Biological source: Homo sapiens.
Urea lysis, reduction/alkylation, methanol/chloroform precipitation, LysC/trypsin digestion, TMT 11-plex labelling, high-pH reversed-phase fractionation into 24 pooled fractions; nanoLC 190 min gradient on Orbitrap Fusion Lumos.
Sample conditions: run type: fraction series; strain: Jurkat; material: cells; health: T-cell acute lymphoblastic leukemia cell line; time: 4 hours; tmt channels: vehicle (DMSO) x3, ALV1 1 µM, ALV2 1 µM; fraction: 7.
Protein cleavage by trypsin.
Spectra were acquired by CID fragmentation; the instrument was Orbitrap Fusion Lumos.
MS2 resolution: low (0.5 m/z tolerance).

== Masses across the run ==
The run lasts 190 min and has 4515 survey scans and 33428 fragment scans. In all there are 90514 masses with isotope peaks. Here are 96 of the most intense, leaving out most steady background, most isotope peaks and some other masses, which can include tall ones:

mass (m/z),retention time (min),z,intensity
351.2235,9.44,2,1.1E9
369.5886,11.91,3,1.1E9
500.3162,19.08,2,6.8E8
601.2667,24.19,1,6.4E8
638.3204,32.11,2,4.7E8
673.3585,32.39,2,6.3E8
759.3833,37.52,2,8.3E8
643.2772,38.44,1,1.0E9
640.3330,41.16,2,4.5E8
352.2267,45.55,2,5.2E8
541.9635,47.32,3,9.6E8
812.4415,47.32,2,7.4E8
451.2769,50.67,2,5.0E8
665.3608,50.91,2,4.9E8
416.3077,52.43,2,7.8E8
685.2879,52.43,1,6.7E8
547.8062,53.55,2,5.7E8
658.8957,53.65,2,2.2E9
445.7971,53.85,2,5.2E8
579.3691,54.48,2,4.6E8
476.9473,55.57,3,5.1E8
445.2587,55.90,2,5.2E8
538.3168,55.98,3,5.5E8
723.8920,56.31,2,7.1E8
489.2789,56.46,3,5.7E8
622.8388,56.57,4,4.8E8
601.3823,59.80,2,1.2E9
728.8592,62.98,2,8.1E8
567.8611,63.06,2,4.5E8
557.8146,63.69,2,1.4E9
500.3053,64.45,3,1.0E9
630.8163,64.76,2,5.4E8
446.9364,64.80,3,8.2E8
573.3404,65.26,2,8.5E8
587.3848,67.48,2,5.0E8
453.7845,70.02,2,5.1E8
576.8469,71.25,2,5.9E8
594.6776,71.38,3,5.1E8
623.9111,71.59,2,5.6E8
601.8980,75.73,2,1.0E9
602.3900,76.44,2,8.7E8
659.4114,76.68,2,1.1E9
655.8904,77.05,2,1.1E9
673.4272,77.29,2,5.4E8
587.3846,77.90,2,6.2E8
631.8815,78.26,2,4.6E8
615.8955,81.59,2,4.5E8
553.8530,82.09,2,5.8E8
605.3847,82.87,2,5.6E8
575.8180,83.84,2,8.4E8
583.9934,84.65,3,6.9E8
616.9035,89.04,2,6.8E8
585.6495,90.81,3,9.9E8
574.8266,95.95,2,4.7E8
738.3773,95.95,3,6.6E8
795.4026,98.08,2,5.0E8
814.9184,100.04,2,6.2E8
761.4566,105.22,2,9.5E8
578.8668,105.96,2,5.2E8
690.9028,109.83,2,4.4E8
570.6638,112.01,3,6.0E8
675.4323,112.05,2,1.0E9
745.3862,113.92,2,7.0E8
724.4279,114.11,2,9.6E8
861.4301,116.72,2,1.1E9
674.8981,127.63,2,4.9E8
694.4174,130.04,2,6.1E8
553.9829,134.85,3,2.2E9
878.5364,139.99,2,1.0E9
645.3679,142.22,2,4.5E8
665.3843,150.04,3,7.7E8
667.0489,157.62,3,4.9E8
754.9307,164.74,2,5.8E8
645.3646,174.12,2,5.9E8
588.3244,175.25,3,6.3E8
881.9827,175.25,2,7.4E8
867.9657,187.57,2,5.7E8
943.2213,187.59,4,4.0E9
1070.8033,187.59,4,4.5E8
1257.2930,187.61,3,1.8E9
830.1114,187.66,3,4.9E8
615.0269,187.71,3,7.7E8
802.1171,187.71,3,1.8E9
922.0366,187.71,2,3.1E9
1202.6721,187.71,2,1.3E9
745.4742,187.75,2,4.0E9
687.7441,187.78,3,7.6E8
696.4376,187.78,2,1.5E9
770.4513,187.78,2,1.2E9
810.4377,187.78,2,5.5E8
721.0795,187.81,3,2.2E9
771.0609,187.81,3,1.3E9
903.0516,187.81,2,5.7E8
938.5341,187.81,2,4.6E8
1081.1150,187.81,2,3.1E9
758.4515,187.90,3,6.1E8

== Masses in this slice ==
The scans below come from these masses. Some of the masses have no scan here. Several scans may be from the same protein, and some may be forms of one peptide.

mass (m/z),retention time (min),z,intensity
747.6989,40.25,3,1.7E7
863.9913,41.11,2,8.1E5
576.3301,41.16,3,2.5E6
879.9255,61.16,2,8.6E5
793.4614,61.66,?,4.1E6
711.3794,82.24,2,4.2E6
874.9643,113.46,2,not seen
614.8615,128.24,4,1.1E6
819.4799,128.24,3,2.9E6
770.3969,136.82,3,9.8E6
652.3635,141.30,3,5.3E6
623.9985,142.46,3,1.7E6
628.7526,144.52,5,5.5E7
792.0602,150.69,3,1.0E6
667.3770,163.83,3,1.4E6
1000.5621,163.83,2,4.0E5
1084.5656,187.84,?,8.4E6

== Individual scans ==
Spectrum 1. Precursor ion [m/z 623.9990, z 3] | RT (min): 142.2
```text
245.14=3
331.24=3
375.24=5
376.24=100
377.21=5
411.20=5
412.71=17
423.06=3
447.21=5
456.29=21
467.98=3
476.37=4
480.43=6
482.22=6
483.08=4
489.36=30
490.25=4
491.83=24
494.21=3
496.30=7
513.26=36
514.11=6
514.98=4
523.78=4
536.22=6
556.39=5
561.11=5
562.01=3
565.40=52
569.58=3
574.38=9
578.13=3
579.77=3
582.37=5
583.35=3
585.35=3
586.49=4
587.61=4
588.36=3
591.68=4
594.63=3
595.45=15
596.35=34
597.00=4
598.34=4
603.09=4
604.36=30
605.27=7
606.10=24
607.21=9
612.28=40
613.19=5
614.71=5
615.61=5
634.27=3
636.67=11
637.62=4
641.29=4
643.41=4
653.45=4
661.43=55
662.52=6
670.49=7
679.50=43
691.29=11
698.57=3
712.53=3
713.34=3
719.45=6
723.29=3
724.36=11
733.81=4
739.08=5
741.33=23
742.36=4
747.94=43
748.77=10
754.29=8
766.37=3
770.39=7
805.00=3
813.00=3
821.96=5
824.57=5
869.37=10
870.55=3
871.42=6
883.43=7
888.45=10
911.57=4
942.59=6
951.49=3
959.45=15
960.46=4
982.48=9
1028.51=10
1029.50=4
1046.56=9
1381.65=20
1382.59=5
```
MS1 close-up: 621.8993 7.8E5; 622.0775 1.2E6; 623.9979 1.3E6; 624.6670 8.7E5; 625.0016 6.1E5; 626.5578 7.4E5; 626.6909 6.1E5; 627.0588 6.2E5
Best match: LNEGVVEFASYGDLK[+229.1629]
Reliability: secure
Source protein: Serine/arginine-rich splicing factor 5 (SRSF5, Q13243)
Fragment annotation:
ion	m/z
y(1)	376.24
y(2)	489.36
y(3)	604.36
y(4)	661.43
y(5)	824.57
y(5)++	412.71
y(6)	911.57
y(6)++	456.29
y(7)	982.48
y(7)++	491.83
y(8)++	565.40
y(10)++	679.50
y(13)++	821.96
b(5)	513.26
b(6)	612.28
b(7)	741.33
b(8)	888.45
b(9)	959.45
b(10)	1046.56
b(10)++	523.78
b(13)	1381.65
b(13)++	691.29
b(14)++	747.94
y(4)-H2O	643.41
b(7)-NH3	724.36
b(10)-H2O	1028.51
b(11)-H2O++	596.35
y(1) M+1	377.21
y(2) M+1	490.25
b(5) M+1	514.11
b(6) M+1	613.19
y(4) M+1	662.52
b(7) M+1	742.36
b(9) M+1	960.46
b(13) M+1	1382.59

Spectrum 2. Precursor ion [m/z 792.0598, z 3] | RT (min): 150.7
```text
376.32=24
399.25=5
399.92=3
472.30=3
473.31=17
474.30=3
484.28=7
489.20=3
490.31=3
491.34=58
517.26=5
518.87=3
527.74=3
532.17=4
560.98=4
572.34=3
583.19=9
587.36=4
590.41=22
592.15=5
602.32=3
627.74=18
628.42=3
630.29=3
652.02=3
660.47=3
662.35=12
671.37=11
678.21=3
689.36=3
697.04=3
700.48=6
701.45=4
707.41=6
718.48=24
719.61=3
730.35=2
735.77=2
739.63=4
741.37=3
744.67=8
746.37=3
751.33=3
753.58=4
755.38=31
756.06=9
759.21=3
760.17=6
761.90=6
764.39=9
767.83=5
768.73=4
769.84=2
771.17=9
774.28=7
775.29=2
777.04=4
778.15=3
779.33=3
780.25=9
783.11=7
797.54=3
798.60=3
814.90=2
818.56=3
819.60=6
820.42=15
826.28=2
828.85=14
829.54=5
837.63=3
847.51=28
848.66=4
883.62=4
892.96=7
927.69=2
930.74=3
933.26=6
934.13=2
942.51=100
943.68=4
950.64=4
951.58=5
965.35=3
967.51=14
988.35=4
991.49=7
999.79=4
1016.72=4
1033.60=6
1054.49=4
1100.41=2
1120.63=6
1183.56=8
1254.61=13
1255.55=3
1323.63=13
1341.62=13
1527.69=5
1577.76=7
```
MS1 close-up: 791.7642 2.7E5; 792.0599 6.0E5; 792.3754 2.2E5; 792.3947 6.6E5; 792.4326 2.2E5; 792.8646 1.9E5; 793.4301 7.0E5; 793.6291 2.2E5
Best match: [+229.1629]-C[+57.0215]STEIFSEASWEQVDK[+229.1629]
Reliability: secure
Source protein: Phosphatidylinositol-3,5-bisphosphate 3-phosphatase MTMR3 (MTMR3, Q13615)
Fragment annotation:
ion	m/z
y(1)	376.32
y(2)	491.34
y(3)	590.41
y(4)	718.48
y(5)	847.51
y(6)	1033.60
y(7)	1120.63
b(4)	707.41
b(5)	820.42
b(6)	967.51
b(7)	1054.49
b(8)	1183.56
b(9)	1254.61
b(9)++	627.74
b(10)	1341.62
b(10)++	671.37
b(11)	1527.69
b(11)++	764.39
b(12)++	828.85
b(13)++	892.96
b(14)++	942.51
y(2)-H2O	473.31
y(3)-H2O	572.34
y(4)-H2O	700.48
b(4)-H2O	689.36
b(8)-H2O++	583.19
b(10)-H2O	1323.63
b(10)-H2O++	662.35
b(11)-H2O++	755.38
y(4) M+1	719.61
y(5) M+1	848.66
b(9) M+1	1255.55

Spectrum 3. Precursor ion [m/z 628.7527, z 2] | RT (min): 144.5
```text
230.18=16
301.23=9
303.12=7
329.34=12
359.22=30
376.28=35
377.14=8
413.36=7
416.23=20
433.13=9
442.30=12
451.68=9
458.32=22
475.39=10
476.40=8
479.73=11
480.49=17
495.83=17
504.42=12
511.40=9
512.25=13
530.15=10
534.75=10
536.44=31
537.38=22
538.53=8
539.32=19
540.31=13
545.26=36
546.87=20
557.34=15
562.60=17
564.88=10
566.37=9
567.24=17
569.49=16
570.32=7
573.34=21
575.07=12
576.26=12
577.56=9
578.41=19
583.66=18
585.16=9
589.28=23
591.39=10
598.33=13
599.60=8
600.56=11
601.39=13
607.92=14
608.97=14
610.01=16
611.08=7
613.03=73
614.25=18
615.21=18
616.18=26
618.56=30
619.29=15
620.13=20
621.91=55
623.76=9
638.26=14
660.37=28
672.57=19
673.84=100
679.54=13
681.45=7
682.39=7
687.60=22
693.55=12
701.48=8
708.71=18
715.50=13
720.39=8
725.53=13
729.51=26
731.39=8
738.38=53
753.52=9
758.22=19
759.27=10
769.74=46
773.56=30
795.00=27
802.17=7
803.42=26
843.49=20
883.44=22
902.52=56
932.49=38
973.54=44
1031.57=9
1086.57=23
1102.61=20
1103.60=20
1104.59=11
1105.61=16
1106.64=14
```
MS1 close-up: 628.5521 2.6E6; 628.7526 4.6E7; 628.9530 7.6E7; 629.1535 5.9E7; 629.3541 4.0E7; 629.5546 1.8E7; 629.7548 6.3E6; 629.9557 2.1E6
Best match: no peptide assigned

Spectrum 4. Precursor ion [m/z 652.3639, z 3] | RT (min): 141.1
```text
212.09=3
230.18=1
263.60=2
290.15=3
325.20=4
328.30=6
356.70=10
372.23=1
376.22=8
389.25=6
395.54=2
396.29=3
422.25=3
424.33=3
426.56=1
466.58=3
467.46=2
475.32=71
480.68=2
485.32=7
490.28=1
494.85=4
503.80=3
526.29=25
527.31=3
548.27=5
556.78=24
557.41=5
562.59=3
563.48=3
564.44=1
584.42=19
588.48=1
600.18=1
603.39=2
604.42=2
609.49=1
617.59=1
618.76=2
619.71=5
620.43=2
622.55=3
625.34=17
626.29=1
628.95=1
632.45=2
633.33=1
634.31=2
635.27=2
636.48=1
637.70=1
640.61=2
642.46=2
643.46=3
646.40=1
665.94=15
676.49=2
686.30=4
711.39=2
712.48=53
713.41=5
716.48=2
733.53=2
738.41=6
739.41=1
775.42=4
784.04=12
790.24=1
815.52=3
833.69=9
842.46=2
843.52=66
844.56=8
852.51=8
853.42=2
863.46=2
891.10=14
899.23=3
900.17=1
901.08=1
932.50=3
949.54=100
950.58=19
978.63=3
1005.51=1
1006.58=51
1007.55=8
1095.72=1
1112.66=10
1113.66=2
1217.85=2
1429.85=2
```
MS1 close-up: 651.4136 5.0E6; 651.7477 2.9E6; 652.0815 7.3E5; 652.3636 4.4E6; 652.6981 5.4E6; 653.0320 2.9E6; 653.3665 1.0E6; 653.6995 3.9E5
Best match: [+229.1629]-AALVAGMYPNLVHVDR
Reliability: secure
Source protein: 3'-5' RNA helicase YTHDC2 (YTHDC2, Q9H6S0)
Fragment annotation:
ion	m/z
y(2)	290.15
y(3)	389.25
y(4)	526.29
y(5)	625.34
y(6)	738.41
y(7)	852.51
y(8)	949.54
y(8)++	475.32
y(9)	1112.66
y(9)++	556.78
y(10)++	622.55
y(12)++	686.30
b(3)	485.32
b(4)	584.42
b(6)	712.48
b(6)++	356.70
b(7)	843.52
b(8)	1006.58
b(8)++	503.80
b(11)++	665.94
b(12)	1429.85
b(13)++	784.04
b(14)++	833.69
b(15)++	891.10
y(8)-NH3	932.50
b(8)-H2O++	494.85
a(7)	815.52
y(4) M+1	527.31
y(5) M+1	626.29
b(6) M+1	713.41
y(6) M+1	739.41
b(7) M+1	844.56
y(7) M+1	853.42
y(8) M+1	950.58
b(8) M+1	1007.55
y(9) M+1	1113.66

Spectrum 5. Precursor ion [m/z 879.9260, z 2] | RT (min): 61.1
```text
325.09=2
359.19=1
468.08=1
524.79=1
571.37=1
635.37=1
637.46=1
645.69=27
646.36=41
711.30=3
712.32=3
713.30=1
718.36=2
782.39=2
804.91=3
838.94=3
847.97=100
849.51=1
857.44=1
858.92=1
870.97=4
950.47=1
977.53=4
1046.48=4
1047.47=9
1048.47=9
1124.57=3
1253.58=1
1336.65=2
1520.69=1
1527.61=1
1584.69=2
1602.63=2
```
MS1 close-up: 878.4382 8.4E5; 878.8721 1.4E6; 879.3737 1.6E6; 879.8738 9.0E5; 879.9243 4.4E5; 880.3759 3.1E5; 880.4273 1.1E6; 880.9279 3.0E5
Best match: [+229.1629]-EM[+15.9949]EFPSSLTSTER
Reliability: probable
Source protein: 3'-5' RNA helicase YTHDC2 (YTHDC2, Q9H6S0)
Fragment annotation:
ion	m/z
y(9)	977.53
y(10)	1124.57
b(4)	782.39
b(12)	1584.69
b(10)-H2O	1336.65
p-H2O++	870.97

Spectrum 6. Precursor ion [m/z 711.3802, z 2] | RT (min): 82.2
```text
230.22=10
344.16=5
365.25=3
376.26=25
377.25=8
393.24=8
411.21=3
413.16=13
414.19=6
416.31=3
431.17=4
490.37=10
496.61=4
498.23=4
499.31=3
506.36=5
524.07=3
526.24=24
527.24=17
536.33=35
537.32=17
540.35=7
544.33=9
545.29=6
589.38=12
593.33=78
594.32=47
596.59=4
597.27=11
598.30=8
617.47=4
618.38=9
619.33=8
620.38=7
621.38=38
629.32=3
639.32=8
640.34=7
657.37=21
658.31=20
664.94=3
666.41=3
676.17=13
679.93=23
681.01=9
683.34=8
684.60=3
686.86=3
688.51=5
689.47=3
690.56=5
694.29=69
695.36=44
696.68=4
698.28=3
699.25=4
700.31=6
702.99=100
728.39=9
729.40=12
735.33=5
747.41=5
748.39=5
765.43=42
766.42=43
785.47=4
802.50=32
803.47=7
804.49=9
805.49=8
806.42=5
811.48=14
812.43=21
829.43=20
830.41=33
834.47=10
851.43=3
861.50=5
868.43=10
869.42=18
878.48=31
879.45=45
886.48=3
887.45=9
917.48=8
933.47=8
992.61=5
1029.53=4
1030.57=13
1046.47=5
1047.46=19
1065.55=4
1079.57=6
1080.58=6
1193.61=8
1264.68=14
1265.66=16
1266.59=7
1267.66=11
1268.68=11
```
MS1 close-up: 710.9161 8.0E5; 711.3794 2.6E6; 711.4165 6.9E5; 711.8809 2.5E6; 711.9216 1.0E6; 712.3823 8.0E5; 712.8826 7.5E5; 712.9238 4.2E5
Best match: DDISILATGC[+57.0215]K[+229.1629]
Reliability: secure
Source protein: TP53-binding protein 1 (TP53BP1, Q12888)
Fragment annotation:
ion	m/z
y(1)	376.26
y(2)	536.33
y(3)	593.33
y(4)	694.29
y(5)	765.43
y(6)	878.48
b(3)	344.16
b(4)	431.17
b(5)	544.33
b(6)	657.37
b(7)	728.39
b(8)	829.43
b(9)	886.48
b(10)	1046.47
y(5)-H2O	747.41
y(6)-NH3	861.50
b(4)-H2O	413.16
b(5)-H2O	526.24
b(6)-H2O	639.32
b(8)-H2O	811.48
b(9)-H2O	868.43
a(6)	629.32
y(1) M+1	377.25
y(2) M+1	537.32

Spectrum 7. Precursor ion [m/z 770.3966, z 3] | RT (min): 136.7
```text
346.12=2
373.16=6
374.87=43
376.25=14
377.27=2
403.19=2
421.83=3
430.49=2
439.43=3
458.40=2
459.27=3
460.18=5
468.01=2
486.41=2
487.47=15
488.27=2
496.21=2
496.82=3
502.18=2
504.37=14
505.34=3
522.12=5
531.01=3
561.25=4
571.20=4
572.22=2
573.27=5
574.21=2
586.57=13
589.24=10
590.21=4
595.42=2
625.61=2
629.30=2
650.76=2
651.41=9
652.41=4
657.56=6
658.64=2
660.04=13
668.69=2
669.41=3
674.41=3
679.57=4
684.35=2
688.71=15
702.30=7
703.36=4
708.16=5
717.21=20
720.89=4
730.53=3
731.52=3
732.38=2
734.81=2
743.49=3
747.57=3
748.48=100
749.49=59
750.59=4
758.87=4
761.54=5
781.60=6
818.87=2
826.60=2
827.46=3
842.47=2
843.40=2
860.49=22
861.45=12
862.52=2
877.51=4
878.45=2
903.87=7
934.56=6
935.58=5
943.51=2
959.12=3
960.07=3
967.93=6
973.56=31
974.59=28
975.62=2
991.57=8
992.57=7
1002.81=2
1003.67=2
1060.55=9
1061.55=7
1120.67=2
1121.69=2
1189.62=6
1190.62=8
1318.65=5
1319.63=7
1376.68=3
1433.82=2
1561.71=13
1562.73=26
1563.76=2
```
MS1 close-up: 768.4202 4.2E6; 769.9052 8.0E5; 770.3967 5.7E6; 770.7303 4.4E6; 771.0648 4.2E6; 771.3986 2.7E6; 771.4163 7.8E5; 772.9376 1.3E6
Best match: [+229.1629]-PMDTSVLSEEGGEPFQK[+229.1629]
Reliability: secure
Source protein: TP53-binding protein 1 (TP53BP1, Q12888)
Fragment annotation:
ion	m/z
y(1)	376.25
y(2)	504.37
y(3)	651.41
y(4)	748.48
y(4)++	374.87
y(5)	877.51
y(6)	934.56
y(7)	991.57
y(8)	1120.67
b(3)	573.27
b(4)	674.41
b(5)	761.54
b(6)	860.49
b(7)	973.56
b(8)	1060.55
b(9)	1189.62
b(9)++	595.42
b(10)	1318.65
b(11)++	688.71
b(12)++	717.21
b(13)	1561.71
y(10)-NH3	1319.63
b(6)-H2O	842.47
b(9)-H2O++	586.57
b(10)++ or y(10)-H2O++	660.04
y(1) M+1	377.27
y(2) M+1	505.34
b(3) M+1	574.21
y(3) M+1	652.41
y(4) M+1	749.49
b(6) M+1	861.45
y(5) M+1	878.45
b(8) M+1	1061.55
y(8) M+1	1121.69

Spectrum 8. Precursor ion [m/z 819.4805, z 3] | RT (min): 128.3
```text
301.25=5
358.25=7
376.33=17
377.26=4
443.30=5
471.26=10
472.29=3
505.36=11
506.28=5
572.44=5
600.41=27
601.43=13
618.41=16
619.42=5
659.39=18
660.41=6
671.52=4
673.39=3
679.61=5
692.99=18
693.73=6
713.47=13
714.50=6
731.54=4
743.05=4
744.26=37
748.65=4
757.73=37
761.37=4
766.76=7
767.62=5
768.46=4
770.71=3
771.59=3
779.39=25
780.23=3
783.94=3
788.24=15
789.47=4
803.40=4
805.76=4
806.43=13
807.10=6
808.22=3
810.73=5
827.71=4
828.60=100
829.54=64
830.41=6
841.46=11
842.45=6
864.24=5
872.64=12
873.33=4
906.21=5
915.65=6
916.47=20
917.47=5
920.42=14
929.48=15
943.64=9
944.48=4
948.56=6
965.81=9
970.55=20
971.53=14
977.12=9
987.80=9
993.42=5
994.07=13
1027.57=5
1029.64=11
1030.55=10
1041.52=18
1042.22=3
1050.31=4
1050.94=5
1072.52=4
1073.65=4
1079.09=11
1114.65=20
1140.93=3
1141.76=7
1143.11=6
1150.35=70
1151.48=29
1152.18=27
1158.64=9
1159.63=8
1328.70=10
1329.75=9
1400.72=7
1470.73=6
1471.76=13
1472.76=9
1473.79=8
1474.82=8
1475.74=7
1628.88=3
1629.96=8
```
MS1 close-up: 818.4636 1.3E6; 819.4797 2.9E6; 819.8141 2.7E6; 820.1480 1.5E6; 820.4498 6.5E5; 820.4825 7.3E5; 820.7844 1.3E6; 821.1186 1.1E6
Best match: [+229.1629]-AGIEIQEGK[+229.1629]EDPLLEK[+229.1629]
Reliability: secure
Source protein: Phosphatidylinositol-3,5-bisphosphate 3-phosphatase MTMR3 (MTMR3, Q13615)
Fragment annotation:
ion	m/z
y(1)	376.33
y(2)	505.36
y(3)	618.41
y(4)	731.54
y(5)	828.60
y(6)	943.64
y(9)++	744.26
y(11)++	872.64
y(12)++	929.48
y(14)++	1050.31
y(15)++	1079.09
b(1)	301.25
b(2)	358.25
b(3)	471.26
b(4)	600.41
b(5)	713.47
b(6)	841.46
b(7)	970.55
b(8)	1027.57
b(9)++	692.99
b(10)++	757.73
b(11)	1628.88
a(3)	443.30
a(4)	572.44
b(11)-NH3++ or b(11)-H2O++	806.43
y(1) M+1	377.26
y(2) M+1	506.28
y(3) M+1	619.42
y(5) M+1	829.54
b(6) M+1	842.45
y(6) M+1	944.48
b(7) M+1	971.53

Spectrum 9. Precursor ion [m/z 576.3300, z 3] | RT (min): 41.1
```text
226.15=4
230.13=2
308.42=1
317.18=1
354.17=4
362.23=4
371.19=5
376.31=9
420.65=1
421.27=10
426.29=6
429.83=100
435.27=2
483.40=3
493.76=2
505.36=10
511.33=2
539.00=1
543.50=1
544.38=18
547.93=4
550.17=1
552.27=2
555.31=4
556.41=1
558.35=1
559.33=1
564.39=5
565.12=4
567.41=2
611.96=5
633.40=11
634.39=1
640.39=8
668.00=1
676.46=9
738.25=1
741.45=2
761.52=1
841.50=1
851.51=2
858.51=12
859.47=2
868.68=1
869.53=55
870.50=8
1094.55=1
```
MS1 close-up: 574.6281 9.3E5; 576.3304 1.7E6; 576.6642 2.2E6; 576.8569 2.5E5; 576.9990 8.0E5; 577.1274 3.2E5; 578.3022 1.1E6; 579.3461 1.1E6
Best match: [+229.1629]-PALETQPQQEK[+229.1629]
Reliability: secure
Source protein: Soluble lamin-associated protein of 75 kDa (FAM169A, Q9Y6X4)
Fragment annotation:
ion	m/z
y(1)	376.31
y(2)	505.36
y(3)	633.40
y(5)	858.51
y(5)++	429.83
y(6)++	493.76
y(7)++	544.38
b(3)	511.33
b(4)	640.39
b(5)	741.45
b(5)++	371.19
b(6)	869.53
b(8)++	547.93
b(9)++	611.96
b(10)++	676.46
b(5)-H2O++	362.23
b(6)-H2O	851.51
b(6)-H2O++	426.29
a(3)	483.40
y(3) M+1	634.39
y(5) M+1	859.47
b(6) M+1	870.50

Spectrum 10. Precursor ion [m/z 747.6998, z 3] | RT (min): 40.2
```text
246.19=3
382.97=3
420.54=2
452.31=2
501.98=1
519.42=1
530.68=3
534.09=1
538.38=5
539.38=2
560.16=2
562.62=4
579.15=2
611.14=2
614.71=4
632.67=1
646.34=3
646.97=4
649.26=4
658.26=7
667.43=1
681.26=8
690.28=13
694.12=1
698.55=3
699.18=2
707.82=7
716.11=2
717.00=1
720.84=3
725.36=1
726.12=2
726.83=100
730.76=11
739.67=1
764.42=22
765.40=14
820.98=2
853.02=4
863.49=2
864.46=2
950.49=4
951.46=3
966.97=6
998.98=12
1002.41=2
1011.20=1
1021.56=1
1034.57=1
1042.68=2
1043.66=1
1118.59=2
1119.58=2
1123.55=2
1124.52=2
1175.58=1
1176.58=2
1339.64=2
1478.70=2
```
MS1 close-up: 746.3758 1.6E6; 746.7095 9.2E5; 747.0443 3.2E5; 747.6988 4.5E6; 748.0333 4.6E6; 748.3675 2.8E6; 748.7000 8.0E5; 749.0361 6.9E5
Best match: [+229.1629]-RPM[+15.9949]SGEYGPASVPEYEAR
Reliability: secure
Source protein: Soluble lamin-associated protein of 75 kDa (FAM169A, Q9Y6X4)
Fragment annotation:
ion	m/z
y(2)	246.19
y(4)	538.38
y(6)	764.42
y(6)++	382.97
y(7)	863.49
y(8)	950.49
y(9)	1021.56
y(10)	1118.59
b(6)++	452.31
b(8)++	562.62
b(10)++	646.34
b(11)++	690.28
y(5)-H2O	649.26
b(11)-H2O++ or b(11)-NH3++	681.26
b(12)-H2O++ or b(12)-NH3++	730.76
y(4) M+1	539.38
y(6) M+1	765.40

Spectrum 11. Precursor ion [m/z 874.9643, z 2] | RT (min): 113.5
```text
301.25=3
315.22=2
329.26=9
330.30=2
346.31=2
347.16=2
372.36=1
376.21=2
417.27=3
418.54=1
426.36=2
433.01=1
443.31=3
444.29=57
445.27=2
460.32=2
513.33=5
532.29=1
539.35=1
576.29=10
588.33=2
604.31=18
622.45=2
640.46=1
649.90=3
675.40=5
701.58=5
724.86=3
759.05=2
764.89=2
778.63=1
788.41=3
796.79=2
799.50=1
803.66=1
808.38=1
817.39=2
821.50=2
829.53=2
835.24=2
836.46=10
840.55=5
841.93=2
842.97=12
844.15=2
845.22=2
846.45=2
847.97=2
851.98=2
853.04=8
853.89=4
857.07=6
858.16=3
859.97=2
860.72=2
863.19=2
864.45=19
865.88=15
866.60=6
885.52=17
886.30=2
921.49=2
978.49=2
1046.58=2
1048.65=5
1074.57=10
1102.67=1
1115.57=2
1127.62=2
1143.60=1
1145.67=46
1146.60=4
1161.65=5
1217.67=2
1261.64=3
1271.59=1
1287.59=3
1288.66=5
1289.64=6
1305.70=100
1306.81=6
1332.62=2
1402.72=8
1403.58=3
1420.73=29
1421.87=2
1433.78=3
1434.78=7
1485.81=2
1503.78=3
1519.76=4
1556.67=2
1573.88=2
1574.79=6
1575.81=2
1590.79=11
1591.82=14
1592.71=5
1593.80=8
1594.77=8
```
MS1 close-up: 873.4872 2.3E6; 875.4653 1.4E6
Best match: [+229.1629]-VDC[+57.0215]PYPLSQITAR
Reliability: secure
Source protein: Tectonin beta-propeller repeat-containing protein 2 (TECPR2, O15040)
Fragment annotation:
ion	m/z
y(4)	460.32
y(6)	675.40
y(7)	788.41
y(8)	885.52
y(9)	1048.65
y(10)	1145.67
y(11)	1305.70
y(12)	1420.73
b(1)	329.26
b(2)	444.29
b(3)	604.31
b(5)	864.45
b(7)	1074.57
b(8)	1161.65
b(9)	1289.64
b(11)	1503.78
b(12)	1574.79
y(11)-H2O	1287.59
y(11)-NH3	1288.66
b(2)-H2O	426.36
a(1)	301.25
a(3)	576.29
a(5)	836.46
a(7)	1046.58
a(9)	1261.64
p-H2O++	865.88
b(2) M+1	445.27
y(10) M+1	1146.60
y(11) M+1	1306.81
y(12) M+1	1421.87
b(12) M+1	1575.81

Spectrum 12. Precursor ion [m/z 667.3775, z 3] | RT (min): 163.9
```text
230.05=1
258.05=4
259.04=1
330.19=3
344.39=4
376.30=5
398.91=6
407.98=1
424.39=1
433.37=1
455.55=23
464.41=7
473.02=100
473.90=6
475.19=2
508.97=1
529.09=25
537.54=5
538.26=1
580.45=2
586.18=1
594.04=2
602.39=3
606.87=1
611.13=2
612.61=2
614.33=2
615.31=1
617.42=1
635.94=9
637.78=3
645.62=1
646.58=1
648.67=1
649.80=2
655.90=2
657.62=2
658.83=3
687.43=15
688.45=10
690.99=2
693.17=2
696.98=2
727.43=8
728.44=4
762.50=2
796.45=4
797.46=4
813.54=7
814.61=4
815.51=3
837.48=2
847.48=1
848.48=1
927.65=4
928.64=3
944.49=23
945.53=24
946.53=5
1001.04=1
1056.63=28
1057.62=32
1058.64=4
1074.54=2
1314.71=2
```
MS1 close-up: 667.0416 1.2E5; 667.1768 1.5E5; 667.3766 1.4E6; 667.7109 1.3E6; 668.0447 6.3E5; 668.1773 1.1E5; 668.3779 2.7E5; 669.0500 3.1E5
Best match: [+229.1629]-LGDVISIQ[+0.9840]PC[+57.0215]PDVK[+229.1629]
Reliability: secure
Source protein: Transitional endoplasmic reticulum ATPase (VCP, P55072)
Fragment annotation:
ion	m/z
y(1)	376.30
y(4)	687.43
y(4)++	344.39
y(6)	944.49
y(6)++	473.02
y(7)++	537.54
y(8)++	594.04
b(5)	727.43
b(7)	927.65
b(7)++	464.41
b(8)	1056.63
b(8)++	529.09
b(6)-H2O	796.45
b(7)-H2O++	455.55
b(5) M+1	728.44

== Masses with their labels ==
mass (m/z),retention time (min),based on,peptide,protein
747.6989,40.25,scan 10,[+229.1629]-RPM[+15.9949]SGEYGPASVPEYEAR,FAM169A
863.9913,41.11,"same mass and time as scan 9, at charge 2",[+229.1629]-PALETQPQQEK[+229.1629],FAM169A
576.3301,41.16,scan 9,[+229.1629]-PALETQPQQEK[+229.1629],FAM169A
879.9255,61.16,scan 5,[+229.1629]-EM[+15.9949]EFPSSLTSTER,YTHDC2
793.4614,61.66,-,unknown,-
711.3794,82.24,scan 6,DDISILATGC[+57.0215]K[+229.1629],TP53BP1
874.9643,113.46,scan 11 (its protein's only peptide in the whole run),[+229.1629]-VDC[+57.0215]PYPLSQITAR,TECPR2 (rests on one peptide)
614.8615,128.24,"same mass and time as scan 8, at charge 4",[+229.1629]-AGIEIQEGK[+229.1629]EDPLLEK[+229.1629],MTMR3
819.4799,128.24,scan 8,[+229.1629]-AGIEIQEGK[+229.1629]EDPLLEK[+229.1629],MTMR3
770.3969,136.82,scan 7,[+229.1629]-PMDTSVLSEEGGEPFQK[+229.1629],TP53BP1
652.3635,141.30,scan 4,[+229.1629]-AALVAGMYPNLVHVDR,YTHDC2
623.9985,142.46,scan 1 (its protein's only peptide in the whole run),LNEGVVEFASYGDLK[+229.1629],SRSF5 (rests on one peptide)
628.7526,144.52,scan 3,unknown,-
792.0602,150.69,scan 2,[+229.1629]-C[+57.0215]STEIFSEASWEQVDK[+229.1629],MTMR3
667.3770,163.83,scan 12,[+229.1629]-LGDVISIQ[+0.9840]PC[+57.0215]PDVK[+229.1629],VCP
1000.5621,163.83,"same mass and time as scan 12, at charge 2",[+229.1629]-LGDVISIQ[+0.9840]PC[+57.0215]PDVK[+229.1629],VCP
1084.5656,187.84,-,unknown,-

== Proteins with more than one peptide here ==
- Scans 2 and 8: 2 peptides of Phosphatidylinositol-3,5-bisphosphate 3-phosphatase MTMR3 (MTMR3, Q13615). These scans cover residues 710-725 and 1093-1108 of its 1198 residues.
- Scans 4 and 5: 2 peptides of 3'-5' RNA helicase YTHDC2 (YTHDC2, Q9H6S0). These scans cover residues 63-75 and 973-988 of its 1430 residues.
- Scans 6 and 7: 2 peptides of TP53-binding protein 1 (TP53BP1, Q12888). These scans cover residues 391-407 and 595-605 of its 1972 residues.
- Scans 9 and 10: 2 peptides of Soluble lamin-associated protein of 75 kDa (FAM169A, Q9Y6X4). These scans cover residues 275-292 and 405-415 of its 670 residues.